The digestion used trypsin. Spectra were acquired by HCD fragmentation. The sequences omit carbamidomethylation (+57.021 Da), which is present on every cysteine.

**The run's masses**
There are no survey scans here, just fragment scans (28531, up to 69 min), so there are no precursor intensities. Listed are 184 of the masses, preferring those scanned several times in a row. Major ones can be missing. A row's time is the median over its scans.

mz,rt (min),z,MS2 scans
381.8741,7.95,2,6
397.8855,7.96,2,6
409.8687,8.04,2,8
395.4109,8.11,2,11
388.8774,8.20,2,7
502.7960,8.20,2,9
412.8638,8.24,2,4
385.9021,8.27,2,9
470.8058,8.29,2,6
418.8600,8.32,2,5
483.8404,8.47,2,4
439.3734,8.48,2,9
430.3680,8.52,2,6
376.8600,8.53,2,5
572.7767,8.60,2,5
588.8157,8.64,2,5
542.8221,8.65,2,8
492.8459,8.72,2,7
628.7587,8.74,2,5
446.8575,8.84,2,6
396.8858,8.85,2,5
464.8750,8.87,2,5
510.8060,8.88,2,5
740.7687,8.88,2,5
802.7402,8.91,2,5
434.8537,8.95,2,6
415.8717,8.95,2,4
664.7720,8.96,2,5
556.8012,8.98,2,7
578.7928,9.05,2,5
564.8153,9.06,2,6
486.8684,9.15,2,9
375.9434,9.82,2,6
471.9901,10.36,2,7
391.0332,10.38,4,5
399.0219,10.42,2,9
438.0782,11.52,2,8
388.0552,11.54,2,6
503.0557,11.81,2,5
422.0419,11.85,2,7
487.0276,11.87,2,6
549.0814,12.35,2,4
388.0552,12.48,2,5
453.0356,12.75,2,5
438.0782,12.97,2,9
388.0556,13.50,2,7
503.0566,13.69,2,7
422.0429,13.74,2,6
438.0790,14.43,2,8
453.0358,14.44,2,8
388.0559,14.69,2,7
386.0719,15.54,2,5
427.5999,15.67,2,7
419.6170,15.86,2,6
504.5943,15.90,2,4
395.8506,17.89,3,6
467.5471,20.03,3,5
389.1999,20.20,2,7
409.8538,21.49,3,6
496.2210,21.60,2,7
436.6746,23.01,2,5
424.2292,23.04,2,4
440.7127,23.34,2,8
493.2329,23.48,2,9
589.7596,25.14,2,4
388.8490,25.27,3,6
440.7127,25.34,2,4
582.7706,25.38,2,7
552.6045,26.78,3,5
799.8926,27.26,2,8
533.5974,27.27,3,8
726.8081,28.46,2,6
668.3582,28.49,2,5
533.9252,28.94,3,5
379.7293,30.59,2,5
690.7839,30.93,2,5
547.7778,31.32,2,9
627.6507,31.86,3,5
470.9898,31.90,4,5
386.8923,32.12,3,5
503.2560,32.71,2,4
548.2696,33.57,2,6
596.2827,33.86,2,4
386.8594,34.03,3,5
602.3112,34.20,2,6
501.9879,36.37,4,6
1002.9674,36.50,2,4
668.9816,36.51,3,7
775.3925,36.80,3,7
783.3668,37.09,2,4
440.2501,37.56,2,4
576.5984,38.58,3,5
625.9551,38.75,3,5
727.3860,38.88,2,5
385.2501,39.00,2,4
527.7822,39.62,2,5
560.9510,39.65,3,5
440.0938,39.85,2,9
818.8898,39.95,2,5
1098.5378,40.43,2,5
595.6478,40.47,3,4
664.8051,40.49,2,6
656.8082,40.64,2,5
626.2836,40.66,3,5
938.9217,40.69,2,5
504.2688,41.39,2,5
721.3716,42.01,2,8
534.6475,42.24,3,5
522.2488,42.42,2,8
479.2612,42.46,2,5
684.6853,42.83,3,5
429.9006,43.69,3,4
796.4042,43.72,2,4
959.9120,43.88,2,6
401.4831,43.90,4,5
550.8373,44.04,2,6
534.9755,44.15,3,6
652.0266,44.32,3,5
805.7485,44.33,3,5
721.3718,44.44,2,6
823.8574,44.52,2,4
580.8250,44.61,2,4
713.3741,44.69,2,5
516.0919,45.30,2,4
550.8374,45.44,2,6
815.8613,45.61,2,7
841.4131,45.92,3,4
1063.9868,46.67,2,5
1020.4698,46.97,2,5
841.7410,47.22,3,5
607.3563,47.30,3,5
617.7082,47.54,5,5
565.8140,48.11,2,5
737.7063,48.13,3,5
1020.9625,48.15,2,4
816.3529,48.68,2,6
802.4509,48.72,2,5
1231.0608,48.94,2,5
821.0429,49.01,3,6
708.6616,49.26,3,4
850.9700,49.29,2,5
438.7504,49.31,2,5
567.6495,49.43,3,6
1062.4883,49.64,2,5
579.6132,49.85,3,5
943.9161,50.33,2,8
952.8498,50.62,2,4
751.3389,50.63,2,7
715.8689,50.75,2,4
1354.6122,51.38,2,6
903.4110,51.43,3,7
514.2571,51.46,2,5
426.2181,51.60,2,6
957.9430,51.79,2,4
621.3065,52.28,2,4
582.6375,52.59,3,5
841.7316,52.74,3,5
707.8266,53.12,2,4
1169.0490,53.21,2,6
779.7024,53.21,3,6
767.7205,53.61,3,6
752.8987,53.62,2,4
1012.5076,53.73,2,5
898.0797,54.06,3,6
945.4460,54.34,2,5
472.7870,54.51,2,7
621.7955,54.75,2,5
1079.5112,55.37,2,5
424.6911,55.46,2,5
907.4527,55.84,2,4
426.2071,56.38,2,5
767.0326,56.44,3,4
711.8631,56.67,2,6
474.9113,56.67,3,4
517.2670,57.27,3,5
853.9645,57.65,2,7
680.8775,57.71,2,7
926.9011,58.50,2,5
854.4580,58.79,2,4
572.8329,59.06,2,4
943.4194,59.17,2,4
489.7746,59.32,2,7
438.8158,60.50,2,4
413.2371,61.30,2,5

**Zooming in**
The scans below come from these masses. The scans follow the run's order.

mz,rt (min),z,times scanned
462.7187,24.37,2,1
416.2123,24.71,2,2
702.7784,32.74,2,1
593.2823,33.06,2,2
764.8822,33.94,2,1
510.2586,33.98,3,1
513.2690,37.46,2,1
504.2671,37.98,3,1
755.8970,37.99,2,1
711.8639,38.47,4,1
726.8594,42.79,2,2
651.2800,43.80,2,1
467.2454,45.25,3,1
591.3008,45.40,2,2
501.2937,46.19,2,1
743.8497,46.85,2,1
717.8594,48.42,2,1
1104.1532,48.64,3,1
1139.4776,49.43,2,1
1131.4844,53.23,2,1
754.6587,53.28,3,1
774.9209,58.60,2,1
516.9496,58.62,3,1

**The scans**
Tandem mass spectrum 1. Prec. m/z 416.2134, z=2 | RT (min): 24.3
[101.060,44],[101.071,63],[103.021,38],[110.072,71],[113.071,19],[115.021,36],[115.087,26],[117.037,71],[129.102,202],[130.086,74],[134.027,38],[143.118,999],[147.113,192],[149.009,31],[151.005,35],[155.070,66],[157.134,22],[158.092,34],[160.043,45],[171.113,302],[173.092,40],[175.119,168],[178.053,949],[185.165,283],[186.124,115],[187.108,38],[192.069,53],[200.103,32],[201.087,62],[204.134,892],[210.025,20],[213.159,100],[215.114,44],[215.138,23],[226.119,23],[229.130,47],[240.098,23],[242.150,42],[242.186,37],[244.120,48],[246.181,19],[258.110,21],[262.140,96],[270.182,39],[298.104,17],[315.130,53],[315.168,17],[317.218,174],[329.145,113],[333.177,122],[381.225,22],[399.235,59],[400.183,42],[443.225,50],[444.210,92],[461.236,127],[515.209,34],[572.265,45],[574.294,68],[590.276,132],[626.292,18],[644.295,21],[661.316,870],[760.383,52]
Hits:
1. AVAEQADK (confidence 99%)
Assignments: 147.113 (y1), 262.140 (y2), 333.177 (y3), 461.236 (y4), 590.276 (y5), 661.316 (y6), 760.383 (y7), 171.113 (b2), 242.150 (b3), 129.102 (y1-H2O), 130.086 (y1-NH3), 315.168 (y3-H2O), 443.225 (y4-H2O), 444.210 (y4-NH3), 572.265 (y5-H2O), 644.295 (y6-NH3), 143.118 (a2), 173.092 (int(AE-CO)), 200.103 (int(QA)), 201.087 (int(AE)), 240.098 (int(EQ-H2O)), 258.110 (int(EQ)), 315.130 (int(QAD)), 329.145 (int(AEQ)), 400.183 (int(AEQA)), 101.071 (imm(Q))

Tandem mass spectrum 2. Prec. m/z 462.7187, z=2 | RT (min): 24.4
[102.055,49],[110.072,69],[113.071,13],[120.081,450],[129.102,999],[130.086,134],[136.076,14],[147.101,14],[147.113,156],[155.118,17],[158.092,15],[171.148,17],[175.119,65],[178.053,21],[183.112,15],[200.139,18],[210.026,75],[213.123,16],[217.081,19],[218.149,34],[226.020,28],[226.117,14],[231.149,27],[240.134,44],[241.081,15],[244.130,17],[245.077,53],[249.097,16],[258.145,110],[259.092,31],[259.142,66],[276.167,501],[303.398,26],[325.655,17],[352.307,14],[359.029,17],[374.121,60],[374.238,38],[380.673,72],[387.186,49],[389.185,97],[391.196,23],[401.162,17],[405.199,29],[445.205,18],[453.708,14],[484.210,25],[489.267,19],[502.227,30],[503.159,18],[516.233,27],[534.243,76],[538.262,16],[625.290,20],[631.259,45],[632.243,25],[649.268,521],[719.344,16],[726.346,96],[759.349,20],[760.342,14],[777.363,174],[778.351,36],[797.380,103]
Hits:
1. FKDEEEK (confidence 80%)
Assignments: 147.113 (y1), 405.199 (y3), 534.243 (y4), 649.268 (y5), 777.363 (y6), 389.185 (y6^2), 276.167 (b2), 391.196 (b3), 129.102 (y1-H2O), 130.086 (y1-NH3), 258.145 (y2-H2O), 387.186 (y3-H2O), 516.233 (y4-H2O), 631.259 (y5-H2O), 632.243 (y5-NH3), 759.349 (y6-H2O), 760.342 (y6-NH3), 380.673 (y6-NH3^2), 259.142 (b2-NH3), 502.227 (b4-H2O), 217.081 (int(DE-CO)), 241.081 (int(EE-H2O)), 244.130 (int(KD)), 245.077 (int(DE)), 259.092 (int(EE)), 374.121 (int(DEE)), 503.159 (int(DEEE)), 102.055 (imm(E)), 120.081 (imm(F))
Further peaks fit a co-eluting peptide: KATSYAER, 2+, precursor 463.24. Ions: 175.119 (y1), 200.139 (b2), 538.262 (y4), 625.290 (y5), 726.346 (y6), 797.380 (y7)

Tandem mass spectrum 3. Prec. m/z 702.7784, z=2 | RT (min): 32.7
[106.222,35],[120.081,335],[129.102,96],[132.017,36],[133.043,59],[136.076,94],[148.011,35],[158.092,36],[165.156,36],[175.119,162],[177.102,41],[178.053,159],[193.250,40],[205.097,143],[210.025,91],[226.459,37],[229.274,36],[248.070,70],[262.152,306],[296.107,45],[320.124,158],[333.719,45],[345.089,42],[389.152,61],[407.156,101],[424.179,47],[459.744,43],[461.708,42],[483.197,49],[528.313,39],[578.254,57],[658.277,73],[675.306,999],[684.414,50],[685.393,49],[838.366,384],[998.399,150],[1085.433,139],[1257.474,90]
Hits:
1. FGDSCYPSNDSR (confidence 99%)
Assignments: 175.119 (y1), 262.152 (y2), 578.254 (y5), 675.306 (y6), 838.366 (y7), 998.399 (y8), 1085.433 (y9), 1257.474 (y11), 205.097 (b2), 320.124 (b3), 407.156 (b4), 158.092 (y1-NH3), 658.277 (y6-NH3), 177.102 (a2), 248.070 (int(SC)), 120.081 (imm(F)), 133.043 (imm(C(cam))), 136.076 (imm(Y))

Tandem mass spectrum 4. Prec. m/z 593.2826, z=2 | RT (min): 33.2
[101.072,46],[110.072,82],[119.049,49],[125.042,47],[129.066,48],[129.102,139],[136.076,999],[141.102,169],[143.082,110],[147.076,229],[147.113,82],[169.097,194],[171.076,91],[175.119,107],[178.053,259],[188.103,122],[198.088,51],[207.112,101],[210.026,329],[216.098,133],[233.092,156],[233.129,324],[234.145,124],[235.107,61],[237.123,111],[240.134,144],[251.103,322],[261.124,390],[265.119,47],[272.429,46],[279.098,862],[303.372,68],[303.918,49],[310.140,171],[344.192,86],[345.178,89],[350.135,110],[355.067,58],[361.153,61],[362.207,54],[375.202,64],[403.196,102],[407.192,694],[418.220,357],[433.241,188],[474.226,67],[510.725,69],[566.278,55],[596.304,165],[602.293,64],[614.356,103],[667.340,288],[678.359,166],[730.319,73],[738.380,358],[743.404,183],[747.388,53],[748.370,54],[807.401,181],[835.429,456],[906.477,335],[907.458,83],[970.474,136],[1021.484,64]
Hits:
1. YDAPAAYAQSK selected as M+1 (confidence 99%)
Assignments: 147.113 (y1), 234.145 (y2), 362.207 (y3), 433.241 (y4), 596.304 (y5), 667.340 (y6), 738.380 (y7), 835.429 (y8), 418.220 (y8^2), 906.477 (y9), 279.098 (b2), 350.135 (b3), 129.102 (y1-H2O), 344.192 (y3-H2O), 345.178 (y3-NH3), 251.103 (a2), 141.102 (int(AP-CO)), 143.082 (int(AA)), 169.097 (int(AP)), 188.103 (int(QS-CO)), 198.088 (int(QS-H2O)), 207.112 (int(AY-CO)), 216.098 (int(QS)), 235.107 (int(AY)), 240.134 (int(APA)), 403.196 (int(PAAY)), 602.293 (int(PAAYAQ)), 101.072 (imm(Q)), 136.076 (imm(Y))

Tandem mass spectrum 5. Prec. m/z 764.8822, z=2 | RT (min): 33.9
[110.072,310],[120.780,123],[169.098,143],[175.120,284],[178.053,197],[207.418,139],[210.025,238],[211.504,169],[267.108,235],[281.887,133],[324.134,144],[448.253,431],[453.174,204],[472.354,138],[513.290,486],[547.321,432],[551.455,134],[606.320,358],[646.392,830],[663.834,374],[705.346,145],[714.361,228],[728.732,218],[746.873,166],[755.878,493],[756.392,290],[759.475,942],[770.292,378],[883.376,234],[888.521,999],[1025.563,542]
Hits:
1. TTDGEHEIVVATTR (confidence 99%)
Assignments: 175.120 (y1), 448.253 (y4), 547.321 (y5), 646.392 (y6), 759.475 (y7), 888.521 (y8), 1025.563 (y9), 513.290 (y9^2), 606.320 (y11^2), 663.834 (y12^2), 714.361 (y13^2), 770.292 (b7), 883.376 (b8), 705.346 (y13-H2O^2), 755.878 (precursor-H2O^2), 267.108 (int(EH)), 453.174 (int(GEHE)), 110.072 (imm(H))

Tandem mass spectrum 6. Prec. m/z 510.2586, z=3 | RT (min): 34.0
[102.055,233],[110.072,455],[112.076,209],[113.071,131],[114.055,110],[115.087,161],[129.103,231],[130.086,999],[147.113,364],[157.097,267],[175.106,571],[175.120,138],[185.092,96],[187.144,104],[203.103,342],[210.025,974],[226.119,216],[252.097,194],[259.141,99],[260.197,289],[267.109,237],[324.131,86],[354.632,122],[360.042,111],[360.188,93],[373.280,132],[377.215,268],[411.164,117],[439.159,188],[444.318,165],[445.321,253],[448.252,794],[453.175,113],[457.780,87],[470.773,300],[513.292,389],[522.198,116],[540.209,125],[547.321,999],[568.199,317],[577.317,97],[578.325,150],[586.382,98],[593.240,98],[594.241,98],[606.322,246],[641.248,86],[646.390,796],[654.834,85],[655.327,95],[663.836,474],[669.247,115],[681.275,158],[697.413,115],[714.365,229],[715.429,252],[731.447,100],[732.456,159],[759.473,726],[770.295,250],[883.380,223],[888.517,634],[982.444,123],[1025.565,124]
The same neutral mass as scan 5, in a different charge state and at about the same time. Shared peaks include that scan's y5, y6, y7, y8, y9^2, y11^2, y12^2 and y13^2.
Hits:
1. TTDGEHEIVVATTR (confidence 99%)
Assignments: 175.120 (y1), 377.215 (y3), 448.252 (y4), 547.321 (y5), 646.390 (y6), 759.473 (y7), 888.517 (y8), 513.292 (y9^2), 606.322 (y11^2), 663.836 (y12^2), 714.365 (y13^2), 203.103 (b2), 641.248 (b6), 770.295 (b7), 883.380 (b8), 982.444 (b9), 259.141 (y2-NH3), 360.188 (y3-NH3), 654.834 (y12-H2O^2), 655.327 (y12-NH3^2), 185.092 (b2-H2O), 175.106 (a2), 267.109 (int(EH)), 324.131 (int(GEH)), 439.159 (int(DGEH)), 453.175 (int(GEHE)), 102.055 (imm(E)), 110.072 (imm(H))

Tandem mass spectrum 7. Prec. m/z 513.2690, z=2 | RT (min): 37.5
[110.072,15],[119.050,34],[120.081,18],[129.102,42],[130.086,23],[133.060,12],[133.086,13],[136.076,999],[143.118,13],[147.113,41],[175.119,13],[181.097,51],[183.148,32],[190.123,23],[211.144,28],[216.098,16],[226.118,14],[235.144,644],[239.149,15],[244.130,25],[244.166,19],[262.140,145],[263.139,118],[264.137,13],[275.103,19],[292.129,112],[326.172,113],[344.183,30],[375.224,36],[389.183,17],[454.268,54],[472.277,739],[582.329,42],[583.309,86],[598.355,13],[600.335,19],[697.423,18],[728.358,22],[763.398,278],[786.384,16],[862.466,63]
Hits:
1. YVYQPLDK (confidence 99%)
Assignments: 147.113 (y1), 262.140 (y2), 375.224 (y3), 472.277 (y4), 600.335 (y5), 763.398 (y6), 862.466 (y7), 263.139 (b2), 129.102 (y1-H2O), 130.086 (y1-NH3), 244.130 (y2-H2O), 454.268 (y4-H2O), 582.329 (y5-H2O), 583.309 (y5-NH3), 235.144 (a2), 183.148 (int(PL-CO)), 211.144 (int(PL)), 226.118 (int(QP)), 292.129 (int(YQ)), 326.172 (int(PLD)), 389.183 (int(YQP)), 136.076 (imm(Y))

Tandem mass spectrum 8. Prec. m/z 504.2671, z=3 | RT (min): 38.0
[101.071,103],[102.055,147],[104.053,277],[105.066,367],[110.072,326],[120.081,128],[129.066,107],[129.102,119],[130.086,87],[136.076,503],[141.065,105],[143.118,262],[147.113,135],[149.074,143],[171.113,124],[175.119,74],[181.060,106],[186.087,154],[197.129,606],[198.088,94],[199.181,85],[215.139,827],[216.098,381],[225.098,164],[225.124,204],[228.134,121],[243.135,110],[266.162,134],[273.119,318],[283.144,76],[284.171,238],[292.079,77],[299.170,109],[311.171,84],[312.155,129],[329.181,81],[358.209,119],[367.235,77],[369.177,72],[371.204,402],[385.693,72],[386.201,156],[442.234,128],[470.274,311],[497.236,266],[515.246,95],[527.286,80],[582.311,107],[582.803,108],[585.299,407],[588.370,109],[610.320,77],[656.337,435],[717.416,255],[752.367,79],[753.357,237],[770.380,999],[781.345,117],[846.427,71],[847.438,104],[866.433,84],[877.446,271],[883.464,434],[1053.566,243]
Hits:
1. ELSQGLINADVSHK (confidence 99%)
Assignments: 147.113 (y1), 284.171 (y2), 371.204 (y3), 470.274 (y4), 585.299 (y5), 656.337 (y6), 770.380 (y7), 385.693 (y7^2), 883.464 (y8), 442.234 (y8^2), 1053.566 (y10), 527.286 (y10^2), 243.135 (b2), 515.246 (b5), 129.102 (y1-H2O), 130.086 (y1-NH3), 266.162 (y2-H2O), 752.367 (y7-H2O), 753.357 (y7-NH3), 866.433 (y8-NH3), 582.311 (y11-H2O^2), 582.803 (y11-NH3^2), 225.124 (b2-H2O), 312.155 (b3-H2O), 497.236 (b5-H2O), 610.320 (b6-H2O), 102.055 (a1), 215.139 (a2), 143.118 (int(GL-CO)), 171.113 (int(GL)), 186.087 (int(QG)), 198.088 (int(SQ-H2O)), 216.098 (int(SQ)), 225.098 (int(SH)), 228.134 (int(IN)), 273.119 (int(SQG)), 299.170 (int(QGL)), 311.171 (int(LSQ-H2O)), 329.181 (int(LSQ)), 386.201 (int(LSQG)), 101.071 (imm(Q)), 110.072 (imm(H))

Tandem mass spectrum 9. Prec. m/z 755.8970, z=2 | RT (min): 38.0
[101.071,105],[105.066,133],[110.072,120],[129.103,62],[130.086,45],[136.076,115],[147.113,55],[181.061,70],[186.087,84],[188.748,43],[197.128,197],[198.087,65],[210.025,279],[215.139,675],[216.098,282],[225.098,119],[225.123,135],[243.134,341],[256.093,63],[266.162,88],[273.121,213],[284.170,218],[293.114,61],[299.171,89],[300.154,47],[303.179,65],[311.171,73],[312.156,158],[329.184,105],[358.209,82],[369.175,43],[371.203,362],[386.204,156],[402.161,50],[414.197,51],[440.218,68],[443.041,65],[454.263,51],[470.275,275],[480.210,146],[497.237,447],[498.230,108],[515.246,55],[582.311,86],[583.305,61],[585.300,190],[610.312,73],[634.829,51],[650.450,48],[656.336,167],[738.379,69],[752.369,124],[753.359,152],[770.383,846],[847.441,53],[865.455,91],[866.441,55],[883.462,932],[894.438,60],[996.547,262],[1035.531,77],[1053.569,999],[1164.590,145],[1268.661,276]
Same neutral mass as scan 8, at another charge and at about the same time. The peaks in common include scan 8's y2, y3, y4, y5, y6, y7, y8 and y10.
Hits:
1. ELSQGLINADVSHK (confidence 99%)
Assignments: 147.113 (y1), 284.170 (y2), 371.203 (y3), 470.275 (y4), 585.300 (y5), 656.336 (y6), 770.383 (y7), 883.462 (y8), 996.547 (y9), 1053.569 (y10), 1268.661 (y12), 634.829 (y12^2), 243.134 (b2), 515.246 (b5), 129.103 (y1-H2O), 130.086 (y1-NH3), 266.162 (y2-H2O), 752.369 (y7-H2O), 753.359 (y7-NH3), 865.455 (y8-H2O), 866.441 (y8-NH3), 1164.590 (y11-NH3), 582.311 (y11-H2O^2), 225.123 (b2-H2O), 312.156 (b3-H2O), 440.218 (b4-H2O), 497.237 (b5-H2O), 215.139 (a2), 186.087 (int(QG)), 198.087 (int(SQ-H2O)), 216.098 (int(SQ)), 225.098 (int(SH)), 273.121 (int(SQG)), 299.171 (int(QGL)), 311.171 (int(LSQ-H2O)), 329.184 (int(LSQ)), 386.204 (int(LSQG)), 414.197 (int(INAD)), 101.071 (imm(Q)), 110.072 (imm(H))

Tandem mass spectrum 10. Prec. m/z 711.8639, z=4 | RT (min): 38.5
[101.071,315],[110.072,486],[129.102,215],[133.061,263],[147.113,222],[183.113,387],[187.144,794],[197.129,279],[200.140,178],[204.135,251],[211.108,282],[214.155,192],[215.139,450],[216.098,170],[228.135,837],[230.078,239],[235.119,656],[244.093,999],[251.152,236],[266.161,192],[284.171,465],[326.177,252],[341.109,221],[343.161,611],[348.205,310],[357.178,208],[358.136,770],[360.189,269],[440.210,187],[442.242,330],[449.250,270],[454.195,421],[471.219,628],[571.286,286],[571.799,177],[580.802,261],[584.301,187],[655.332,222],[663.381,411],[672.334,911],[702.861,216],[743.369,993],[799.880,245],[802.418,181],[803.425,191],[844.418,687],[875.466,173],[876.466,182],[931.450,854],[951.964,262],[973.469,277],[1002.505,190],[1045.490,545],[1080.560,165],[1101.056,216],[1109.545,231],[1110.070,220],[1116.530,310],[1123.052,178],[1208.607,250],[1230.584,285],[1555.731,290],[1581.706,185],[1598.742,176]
Hits:
1. INDQITITPHIPNR[+0.9840]NANSTATESAHK (confidence 98%)
Assignments: 147.113 (y1), 284.171 (y2), 442.242 (y4), 571.286 (y5), 672.334 (y6), 743.369 (y7), 844.418 (y8), 931.450 (y9), 1045.490 (y10), 1116.530 (y11), 1230.584 (y12), 1598.742 (y15), 799.880 (y15^2), 973.469 (y18^2), 1080.560 (y20^2), 228.135 (b2), 343.161 (b3), 471.219 (b4), 584.301 (b5), 129.102 (y1-H2O), 266.161 (y2-H2O), 1581.706 (y15-NH3), 211.108 (b2-NH3), 454.195 (b4-NH3), 200.140 (a2), 187.144 (int(IT-CO)), 197.129 (int(IT-H2O)), 215.139 (int(IT)), 216.098 (int(DQ-CO)), 230.078 (int(ND)), 235.119 (int(PH)), 244.093 (int(DQ)), 251.152 (int(HI)), 348.205 (int(PHI)), 357.178 (int(DQI)), 358.136 (int(NDQ)), 449.250 (int(ITPH)), 101.071 (imm(Q)), 110.072 (imm(H))

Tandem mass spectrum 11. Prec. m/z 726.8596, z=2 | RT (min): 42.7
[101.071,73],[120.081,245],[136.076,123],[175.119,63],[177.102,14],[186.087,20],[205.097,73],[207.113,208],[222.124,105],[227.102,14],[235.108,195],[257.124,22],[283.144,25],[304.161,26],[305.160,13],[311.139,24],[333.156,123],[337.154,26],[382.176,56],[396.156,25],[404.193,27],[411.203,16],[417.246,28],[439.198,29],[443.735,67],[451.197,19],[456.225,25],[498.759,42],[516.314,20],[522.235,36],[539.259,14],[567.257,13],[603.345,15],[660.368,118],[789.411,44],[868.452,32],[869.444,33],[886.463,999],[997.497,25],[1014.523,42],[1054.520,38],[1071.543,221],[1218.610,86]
Hits:
1. AYFGQPEGSVIER (confidence 99%)
Assignments: 175.119 (y1), 304.161 (y2), 417.246 (y3), 516.314 (y4), 603.345 (y5), 660.368 (y6), 789.411 (y7), 886.463 (y8), 443.735 (y8^2), 1014.523 (y9), 1071.543 (y10), 1218.610 (y11), 235.108 (b2), 382.176 (b3), 439.198 (b4), 567.257 (b5), 868.452 (y8-H2O), 869.444 (y8-NH3), 997.497 (y9-NH3), 498.759 (y9-H2O^2), 1054.520 (y10-NH3), 207.113 (a2), 411.203 (a4), 539.259 (a5), 177.102 (int(FG-CO)), 186.087 (int(GQ)), 205.097 (int(FG)), 227.102 (int(PE)), 283.144 (int(YF-CO)), 311.139 (int(YF)), 333.156 (int(FGQ)), 101.071 (imm(Q)), 120.081 (imm(F)), 136.076 (imm(Y))

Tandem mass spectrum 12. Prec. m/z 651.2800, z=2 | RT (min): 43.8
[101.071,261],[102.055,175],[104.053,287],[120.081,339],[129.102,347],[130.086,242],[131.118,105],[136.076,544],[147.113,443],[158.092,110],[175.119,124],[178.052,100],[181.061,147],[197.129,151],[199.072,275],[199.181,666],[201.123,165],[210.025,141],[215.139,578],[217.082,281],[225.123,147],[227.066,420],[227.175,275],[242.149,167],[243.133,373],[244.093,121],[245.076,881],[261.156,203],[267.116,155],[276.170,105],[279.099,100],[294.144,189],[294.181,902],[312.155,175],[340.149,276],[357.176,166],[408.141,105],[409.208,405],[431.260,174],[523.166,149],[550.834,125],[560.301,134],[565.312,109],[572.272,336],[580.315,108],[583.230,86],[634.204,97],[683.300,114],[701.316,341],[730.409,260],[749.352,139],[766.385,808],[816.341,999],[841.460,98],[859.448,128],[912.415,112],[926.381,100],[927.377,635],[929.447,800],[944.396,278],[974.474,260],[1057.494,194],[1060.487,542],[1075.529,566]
Hits:
1. EDLQDEYDFK (confidence 99%)
Assignments: 147.113 (y1), 294.181 (y2), 409.208 (y3), 572.272 (y4), 701.316 (y5), 816.341 (y6), 944.396 (y7), 245.076 (b2), 129.102 (y1-H2O), 130.086 (y1-NH3), 276.170 (y2-H2O), 683.300 (y5-H2O), 926.381 (y7-H2O), 927.377 (y7-NH3), 227.066 (b2-H2O), 340.149 (b3-H2O), 583.230 (b5-H2O), 102.055 (a1), 217.082 (a2), 242.149 (int(LQ)), 244.093 (int(QD)), 279.099 (int(YD)), 357.176 (int(DLQ)), 408.141 (int(DEY)), 523.166 (int(DEYD)), 101.071 (imm(Q)), 120.081 (imm(F)), 136.076 (imm(Y))

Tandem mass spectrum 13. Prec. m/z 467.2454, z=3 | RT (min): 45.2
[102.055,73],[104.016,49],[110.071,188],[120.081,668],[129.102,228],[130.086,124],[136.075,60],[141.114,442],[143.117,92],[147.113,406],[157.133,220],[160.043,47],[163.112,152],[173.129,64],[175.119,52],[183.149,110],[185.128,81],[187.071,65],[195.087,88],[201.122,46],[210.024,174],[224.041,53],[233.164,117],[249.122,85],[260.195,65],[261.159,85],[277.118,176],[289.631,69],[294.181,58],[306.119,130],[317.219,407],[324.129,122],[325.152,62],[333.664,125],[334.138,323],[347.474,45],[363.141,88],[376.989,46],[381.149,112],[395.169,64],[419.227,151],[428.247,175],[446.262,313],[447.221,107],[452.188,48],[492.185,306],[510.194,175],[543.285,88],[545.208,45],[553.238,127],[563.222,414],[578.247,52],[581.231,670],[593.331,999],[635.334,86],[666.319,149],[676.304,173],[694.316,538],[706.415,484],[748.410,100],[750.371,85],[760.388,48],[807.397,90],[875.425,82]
Hits:
1. EGHGEALLFEGIK (confidence 99%)
Assignments: 147.113 (y1), 260.195 (y2), 317.219 (y3), 446.262 (y4), 593.331 (y5), 706.415 (y6), 187.071 (b2), 324.129 (b3), 381.149 (b4), 510.194 (b5), 581.231 (b6), 694.316 (b7), 807.397 (b8), 129.102 (y1-H2O), 130.086 (y1-NH3), 428.247 (y4-H2O), 306.119 (b3-H2O), 363.141 (b4-H2O), 492.185 (b5-H2O), 563.222 (b6-H2O), 676.304 (b7-H2O), 102.055 (a1), 553.238 (a6), 666.319 (a7), 157.133 (int(AL-CO)), 185.128 (int(AL)), 195.087 (int(GH)), 233.164 (int(LF-CO)), 249.122 (int(FE-CO)), 261.159 (int(LF)), 277.118 (int(FE)), 334.138 (int(FEG)), 395.169 (int(HGEA)), 447.221 (int(LFEG)), 110.071 (imm(H)), 120.081 (imm(F))

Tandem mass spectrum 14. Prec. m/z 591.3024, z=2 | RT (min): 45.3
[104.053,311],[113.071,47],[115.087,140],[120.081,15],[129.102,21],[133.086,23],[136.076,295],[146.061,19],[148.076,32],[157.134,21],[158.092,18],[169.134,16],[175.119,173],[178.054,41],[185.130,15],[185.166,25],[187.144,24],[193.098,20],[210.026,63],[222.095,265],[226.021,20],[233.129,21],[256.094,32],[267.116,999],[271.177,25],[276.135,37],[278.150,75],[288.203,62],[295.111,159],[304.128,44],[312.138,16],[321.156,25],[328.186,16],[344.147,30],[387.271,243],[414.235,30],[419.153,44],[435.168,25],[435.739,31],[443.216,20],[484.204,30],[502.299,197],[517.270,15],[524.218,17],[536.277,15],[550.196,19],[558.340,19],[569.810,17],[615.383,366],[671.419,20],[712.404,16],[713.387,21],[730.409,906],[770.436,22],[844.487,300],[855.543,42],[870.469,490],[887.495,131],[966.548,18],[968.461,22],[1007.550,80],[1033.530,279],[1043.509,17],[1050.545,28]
Hits:
1. MYR[+0.9840]DLDVIR (confidence 90%)
Assignments: 175.119 (y1), 288.203 (y2), 387.271 (y3), 502.299 (y4), 615.383 (y5), 730.409 (y6), 887.495 (y7), 295.111 (b2), 158.092 (y1-NH3), 271.177 (y2-NH3), 712.404 (y6-H2O), 713.387 (y6-NH3), 870.469 (y7-NH3), 435.739 (y7-NH3^2), 1033.530 (y8-NH3), 517.270 (y8-NH3^2), 435.168 (b3-NH3), 550.196 (b4-NH3), 267.116 (a2), 321.156 (int(YR[+0.9840])), 328.186 (int(LDV)), 344.147 (int(DLD)), 443.216 (int(DLDV)), 104.053 (imm(M)), 136.076 (imm(Y))

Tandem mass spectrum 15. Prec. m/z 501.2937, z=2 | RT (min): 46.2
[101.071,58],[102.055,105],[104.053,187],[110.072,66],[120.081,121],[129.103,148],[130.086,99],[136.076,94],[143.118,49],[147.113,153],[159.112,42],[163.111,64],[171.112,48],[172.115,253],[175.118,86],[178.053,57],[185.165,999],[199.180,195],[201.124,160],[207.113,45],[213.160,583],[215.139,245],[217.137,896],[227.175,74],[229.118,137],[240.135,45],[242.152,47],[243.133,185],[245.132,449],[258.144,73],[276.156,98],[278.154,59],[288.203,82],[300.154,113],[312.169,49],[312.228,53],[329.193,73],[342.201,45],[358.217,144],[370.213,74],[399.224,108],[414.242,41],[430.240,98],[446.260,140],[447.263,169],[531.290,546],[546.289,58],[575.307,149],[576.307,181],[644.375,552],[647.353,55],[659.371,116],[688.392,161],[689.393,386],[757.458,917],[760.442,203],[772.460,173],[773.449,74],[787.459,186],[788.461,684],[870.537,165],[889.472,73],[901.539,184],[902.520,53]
Hits:
1. MLLLTTGPR (confidence 98%)
Assignments: 175.118 (y1), 329.193 (y3), 430.240 (y4), 531.290 (y5), 644.375 (y6), 757.458 (y7), 870.537 (y8), 245.132 (b2), 358.217 (b3), 312.169 (y3-NH3), 207.113 (y4-NH3^2), 217.137 (a2), 104.053 (imm(M))
Further peaks fit a co-eluting peptide: VLVLEGIEK, 2+, precursor 500.31. Ions: 147.113 (y1), 213.160 (b2), 276.156 (y2), 312.228 (b3), 446.260 (y4), 575.307 (y5), 688.392 (y6), 787.459 (y7)

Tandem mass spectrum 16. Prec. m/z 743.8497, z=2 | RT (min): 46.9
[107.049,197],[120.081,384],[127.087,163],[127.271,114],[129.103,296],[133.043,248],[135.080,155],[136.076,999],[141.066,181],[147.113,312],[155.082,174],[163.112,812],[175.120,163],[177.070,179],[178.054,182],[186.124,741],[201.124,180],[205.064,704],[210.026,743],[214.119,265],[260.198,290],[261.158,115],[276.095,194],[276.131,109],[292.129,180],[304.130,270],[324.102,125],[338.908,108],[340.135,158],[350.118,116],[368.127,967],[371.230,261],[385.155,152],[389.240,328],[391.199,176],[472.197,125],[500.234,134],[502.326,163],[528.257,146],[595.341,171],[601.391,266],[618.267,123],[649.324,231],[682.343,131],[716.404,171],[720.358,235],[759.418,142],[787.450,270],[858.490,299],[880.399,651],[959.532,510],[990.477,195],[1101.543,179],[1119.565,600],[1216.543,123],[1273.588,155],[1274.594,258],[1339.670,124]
Hits:
1. M[+15.9949]GYCTAADVIELK (confidence 99%)
Assignments: 147.113 (y1), 260.198 (y2), 389.240 (y3), 502.326 (y4), 601.391 (y5), 787.450 (y7), 858.490 (y8), 959.532 (y9), 1119.565 (y10), 1339.670 (y12), 205.064 (b2), 368.127 (b3), 129.103 (y1-H2O), 371.230 (y3-H2O), 1101.543 (y10-H2O), 141.066 (b2-CH4SO), 304.130 (b3-CH4SO), 350.118 (b3-H2O), 177.070 (a2), 340.135 (a3), 324.102 (int(YC)), 133.043 (imm(C(cam))), 136.076 (imm(Y))

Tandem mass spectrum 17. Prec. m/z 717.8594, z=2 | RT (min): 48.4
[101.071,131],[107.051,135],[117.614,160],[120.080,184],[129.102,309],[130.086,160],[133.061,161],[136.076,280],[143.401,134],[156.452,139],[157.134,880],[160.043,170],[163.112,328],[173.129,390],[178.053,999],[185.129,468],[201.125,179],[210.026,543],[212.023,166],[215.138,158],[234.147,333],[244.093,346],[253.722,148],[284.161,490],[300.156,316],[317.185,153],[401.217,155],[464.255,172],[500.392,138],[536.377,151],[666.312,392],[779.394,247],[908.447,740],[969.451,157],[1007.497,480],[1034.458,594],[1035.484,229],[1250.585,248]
Hits:
1. ALDQVELSDMVSK (confidence 99%)
Assignments: 234.147 (y2), 464.255 (y4), 666.312 (y6), 779.394 (y7), 908.447 (y8), 1007.497 (y9), 1250.585 (y11), 185.129 (b2), 300.156 (b3), 129.102 (y1-H2O), 130.086 (y1-NH3), 157.134 (a2), 101.071 (imm(Q))

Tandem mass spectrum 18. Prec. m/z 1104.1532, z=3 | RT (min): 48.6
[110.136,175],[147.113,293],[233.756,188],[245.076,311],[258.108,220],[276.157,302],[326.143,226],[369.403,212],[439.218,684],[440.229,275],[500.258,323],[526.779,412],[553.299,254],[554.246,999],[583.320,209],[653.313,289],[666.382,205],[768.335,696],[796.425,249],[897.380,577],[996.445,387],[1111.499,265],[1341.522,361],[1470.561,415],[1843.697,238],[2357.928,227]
Hits:
1. RAN[+0.9840]RPEINVISSEDEQEDDDVEDVDYEK selected as M+1 (confidence 45%)
2. RANRPEIN[+0.9840]VISSEDEQEDDDVEDVDYEK selected as M+1 (confidence 35%)
3. RANRPEINVISSEDEQ[+0.9840]EDDDVEDVDYEK selected as M+1 (confidence 10%)
Assignments for the leading candidate: 147.113 (y1), 276.157 (y2), 439.218 (y3), 554.246 (y4), 653.313 (y5), 768.335 (y6), 897.380 (y7), 996.445 (y8), 1111.499 (y9), 1341.522 (y11), 1470.561 (y12), 2357.928 (y20), 326.143 (b3-NH3), 245.076 (int(ED)), 258.108 (int(EQ)), 553.299 (int(PEINV)), 666.382 (int(PEINVI))

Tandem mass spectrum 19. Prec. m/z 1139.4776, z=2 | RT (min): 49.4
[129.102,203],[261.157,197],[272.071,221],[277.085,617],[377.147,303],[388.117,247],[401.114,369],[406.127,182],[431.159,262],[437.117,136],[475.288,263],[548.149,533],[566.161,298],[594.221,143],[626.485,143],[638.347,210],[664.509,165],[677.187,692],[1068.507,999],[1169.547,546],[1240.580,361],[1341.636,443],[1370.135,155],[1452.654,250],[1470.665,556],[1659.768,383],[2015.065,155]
Hits:
1. ECEM[+15.9949]EIETATPMSDYLTNK (confidence 99%)
Assignments: 261.157 (y2), 475.288 (y4), 638.347 (y5), 1068.507 (y9), 1169.547 (y10), 1240.580 (y11), 1341.636 (y12), 1470.665 (y13), 566.161 (b4), 129.102 (y1-H2O), 1452.654 (y13-H2O), 272.071 (b2-H2O), 401.114 (b3-H2O), 548.149 (b4-H2O), 677.187 (b5-H2O), 277.085 (int(EM[+15.9949])), 388.117 (int(EM[+15.9949]E-H2O)), 406.127 (int(EM[+15.9949]E)), 431.159 (int(PMSD)), 437.117 (int(CEM[+15.9949])), 594.221 (int(PMSDY))

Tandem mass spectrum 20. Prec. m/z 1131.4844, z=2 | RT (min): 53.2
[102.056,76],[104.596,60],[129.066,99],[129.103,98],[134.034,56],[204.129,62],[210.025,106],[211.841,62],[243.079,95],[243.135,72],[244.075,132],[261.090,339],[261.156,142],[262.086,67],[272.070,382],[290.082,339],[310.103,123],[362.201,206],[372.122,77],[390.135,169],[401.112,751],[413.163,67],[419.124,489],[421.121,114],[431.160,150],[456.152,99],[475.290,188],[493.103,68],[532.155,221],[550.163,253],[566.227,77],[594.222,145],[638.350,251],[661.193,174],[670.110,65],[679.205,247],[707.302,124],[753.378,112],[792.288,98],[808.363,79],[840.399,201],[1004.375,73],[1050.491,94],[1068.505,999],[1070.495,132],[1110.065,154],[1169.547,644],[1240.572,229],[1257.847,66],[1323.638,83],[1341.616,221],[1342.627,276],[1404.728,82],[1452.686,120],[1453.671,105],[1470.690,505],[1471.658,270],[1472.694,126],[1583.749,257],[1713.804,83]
Compared with scan 19, this peptide measures about 15.99 Da lighter. Recurring here: that scan's y2, y4, y5, y9, y10, y11, y12 and y13. Moved by the same mass: that scan's b4 to 550.163.
Hits:
1. ECEMEIETATPMSDYLTNK (confidence 99%)
Assignments: 261.156 (y2), 362.201 (y3), 475.290 (y4), 638.350 (y5), 753.378 (y6), 840.399 (y7), 1068.505 (y9), 1169.547 (y10), 1240.572 (y11), 1341.616 (y12), 1470.690 (y13), 1583.749 (y14), 290.082 (b2), 419.124 (b3), 550.163 (b4), 679.205 (b5), 792.288 (b6), 129.103 (y1-H2O), 1050.491 (y9-H2O), 1323.638 (y12-H2O), 1452.686 (y13-H2O), 1453.671 (y13-NH3), 272.070 (b2-H2O), 401.112 (b3-H2O), 532.155 (b4-H2O), 661.193 (b5-H2O), 1004.375 (b8-H2O), 102.056 (a1), 262.086 (a2), 243.079 (int(EM-H2O)), 243.135 (int(EI)), 261.090 (int(EM)), 372.122 (int(EME-H2O)), 390.135 (int(EME)), 421.121 (int(CEM)), 431.160 (int(PMSD)), 594.222 (int(PMSDY)), 707.302 (int(PMSDYL)), 1342.627 (y12 isotope)

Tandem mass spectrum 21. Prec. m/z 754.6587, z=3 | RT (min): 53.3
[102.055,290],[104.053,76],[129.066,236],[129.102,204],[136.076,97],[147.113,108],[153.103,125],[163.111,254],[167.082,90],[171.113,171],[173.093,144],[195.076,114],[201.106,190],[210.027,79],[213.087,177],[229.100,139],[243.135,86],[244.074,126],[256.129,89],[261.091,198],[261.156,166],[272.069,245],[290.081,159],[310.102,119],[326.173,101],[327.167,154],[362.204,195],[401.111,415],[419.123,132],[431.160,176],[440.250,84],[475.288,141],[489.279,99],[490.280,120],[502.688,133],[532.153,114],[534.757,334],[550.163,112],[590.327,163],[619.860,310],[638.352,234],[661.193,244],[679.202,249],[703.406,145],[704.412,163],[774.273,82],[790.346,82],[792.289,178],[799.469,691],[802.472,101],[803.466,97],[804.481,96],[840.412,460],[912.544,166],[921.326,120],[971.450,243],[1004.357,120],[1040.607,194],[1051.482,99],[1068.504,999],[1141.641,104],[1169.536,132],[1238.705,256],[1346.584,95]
Same neutral mass as scan 20, in a different charge state and at about the same time. Recurring here: that scan's b5, b6, y2, y3, y4, y5, y7 and y9.
Hits:
1. ECEMEIETATPMSDYLTNK (confidence 99%)
Assignments: 147.113 (y1), 261.156 (y2), 362.204 (y3), 475.288 (y4), 638.352 (y5), 840.412 (y7), 971.450 (y8), 1068.504 (y9), 534.757 (y9^2), 290.081 (b2), 419.123 (b3), 550.163 (b4), 679.202 (b5), 792.289 (b6), 921.326 (b7), 129.102 (y1-H2O), 173.093 (y3-NH3^2), 1051.482 (y9-NH3), 272.069 (b2-H2O), 401.111 (b3-H2O), 532.153 (b4-H2O), 661.193 (b5-H2O), 774.273 (b6-H2O), 102.055 (a1), 201.106 (int(PM-CO)), 229.100 (int(PM)), 243.135 (int(EI)), 261.091 (int(EM)), 431.160 (int(PMSD)), 104.053 (imm(M)), 136.076 (imm(Y))

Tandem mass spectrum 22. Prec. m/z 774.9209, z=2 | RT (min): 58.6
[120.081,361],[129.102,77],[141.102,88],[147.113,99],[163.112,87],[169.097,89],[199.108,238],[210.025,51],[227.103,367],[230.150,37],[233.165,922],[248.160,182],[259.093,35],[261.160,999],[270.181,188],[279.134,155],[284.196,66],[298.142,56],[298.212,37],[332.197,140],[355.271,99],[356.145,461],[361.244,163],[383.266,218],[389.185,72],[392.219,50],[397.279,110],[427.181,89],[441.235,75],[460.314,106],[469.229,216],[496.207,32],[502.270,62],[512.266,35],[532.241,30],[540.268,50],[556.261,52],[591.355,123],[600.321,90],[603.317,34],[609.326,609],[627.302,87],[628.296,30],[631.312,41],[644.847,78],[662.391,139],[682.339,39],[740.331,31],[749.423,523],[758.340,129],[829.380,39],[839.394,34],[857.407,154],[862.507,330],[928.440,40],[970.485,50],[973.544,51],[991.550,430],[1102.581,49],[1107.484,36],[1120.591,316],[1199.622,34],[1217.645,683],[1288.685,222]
Hits:
1. IFAPEEISAMVLTK (confidence 99%)
Assignments: 147.113 (y1), 248.160 (y2), 361.244 (y3), 460.314 (y4), 591.355 (y5), 662.391 (y6), 749.423 (y7), 862.507 (y8), 991.550 (y9), 1120.591 (y10), 1217.645 (y11), 609.326 (y11^2), 1288.685 (y12), 644.847 (y12^2), 261.160 (b2), 332.197 (b3), 129.102 (y1-H2O), 230.150 (y2-H2O), 973.544 (y9-H2O), 1102.581 (y10-H2O), 600.321 (y11-H2O^2), 233.165 (a2), 141.102 (int(AP-CO)), 169.097 (int(AP)), 199.108 (int(PE-CO)), 227.103 (int(PE)), 259.093 (int(EE)), 298.142 (int(APE)), 356.145 (int(PEE)), 389.185 (int(SAMV)), 427.181 (int(APEE)), 469.229 (int(PEEI)), 556.261 (int(PEEIS)), 627.302 (int(PEEISA)), 120.081 (imm(F))

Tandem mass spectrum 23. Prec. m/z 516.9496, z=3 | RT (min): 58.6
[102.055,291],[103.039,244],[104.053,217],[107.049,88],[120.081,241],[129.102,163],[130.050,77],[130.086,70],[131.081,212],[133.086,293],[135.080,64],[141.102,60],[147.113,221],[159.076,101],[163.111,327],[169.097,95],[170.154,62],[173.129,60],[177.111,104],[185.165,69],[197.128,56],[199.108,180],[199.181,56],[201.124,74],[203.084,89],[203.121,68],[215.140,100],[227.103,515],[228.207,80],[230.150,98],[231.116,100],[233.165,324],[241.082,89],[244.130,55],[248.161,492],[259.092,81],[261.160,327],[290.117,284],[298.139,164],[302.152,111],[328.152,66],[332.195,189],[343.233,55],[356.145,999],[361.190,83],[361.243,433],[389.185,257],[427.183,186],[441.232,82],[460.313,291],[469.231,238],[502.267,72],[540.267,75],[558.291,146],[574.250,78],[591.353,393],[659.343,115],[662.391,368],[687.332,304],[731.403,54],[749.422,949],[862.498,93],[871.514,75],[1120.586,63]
The same neutral mass as scan 22, at another charge and at about the same time. Recurring here: scan 22's y2, y3, y4, y5, y6, y7, y8 and y10.
Hits:
1. IFAPEEISAMVLTK (confidence 99%)
Assignments: 147.113 (y1), 248.161 (y2), 361.243 (y3), 460.313 (y4), 591.353 (y5), 662.391 (y6), 749.422 (y7), 862.498 (y8), 1120.586 (y10), 261.160 (b2), 332.195 (b3), 558.291 (b5), 687.332 (b6), 129.102 (y1-H2O), 130.086 (y1-NH3), 230.150 (y2-H2O), 343.233 (y3-H2O), 233.165 (a2), 659.343 (a6), 131.081 (int(SA-CO)), 141.102 (int(AP-CO)), 159.076 (int(SA)), 169.097 (int(AP)), 173.129 (int(IS-CO)), 197.128 (int(LT-H2O)), 199.108 (int(PE-CO)), 201.124 (int(IS)), 203.084 (int(AM)), 203.121 (int(MV-CO)), 215.140 (int(LT)), 227.103 (int(PE)), 231.116 (int(MV)), 241.082 (int(EE-H2O)), 259.092 (int(EE)), 290.117 (int(SAM)), 298.139 (int(APE)), 302.152 (int(AMV)), 356.145 (int(PEE)), 389.185 (int(SAMV)), 427.183 (int(APEE)), 469.231 (int(PEEI)), 102.055 (imm(E)), 104.053 (imm(M)), 120.081 (imm(F))

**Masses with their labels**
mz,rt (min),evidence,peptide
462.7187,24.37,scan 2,FKDEEEK (uncertain)
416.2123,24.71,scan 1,AVAEQADK
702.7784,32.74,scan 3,FGDSCYPSNDSR
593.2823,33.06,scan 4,YDAPAAYAQSK selected as M+1
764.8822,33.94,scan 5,TTDGEHEIVVATTR
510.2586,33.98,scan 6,TTDGEHEIVVATTR
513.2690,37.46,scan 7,YVYQPLDK
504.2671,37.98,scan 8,ELSQGLINADVSHK
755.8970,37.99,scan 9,ELSQGLINADVSHK
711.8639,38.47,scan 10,INDQITITPHIPNR[+0.9840]NANSTATESAHK
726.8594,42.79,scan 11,AYFGQPEGSVIER
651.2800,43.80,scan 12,EDLQDEYDFK
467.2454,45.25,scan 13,EGHGEALLFEGIK
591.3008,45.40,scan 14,MYR[+0.9840]DLDVIR
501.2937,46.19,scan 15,MLLLTTGPR
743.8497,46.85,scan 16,M[+15.9949]GYCTAADVIELK
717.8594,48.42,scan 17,ALDQVELSDMVSK
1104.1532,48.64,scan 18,RAN[+0.9840]RPEINVISSEDEQEDDDVEDVDYEK selected as M+1 (uncertain)
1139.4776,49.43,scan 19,ECEM[+15.9949]EIETATPMSDYLTNK
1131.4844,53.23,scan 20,ECEMEIETATPMSDYLTNK
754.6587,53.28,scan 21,ECEMEIETATPMSDYLTNK
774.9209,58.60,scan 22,IFAPEEISAMVLTK
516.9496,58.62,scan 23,IFAPEEISAMVLTK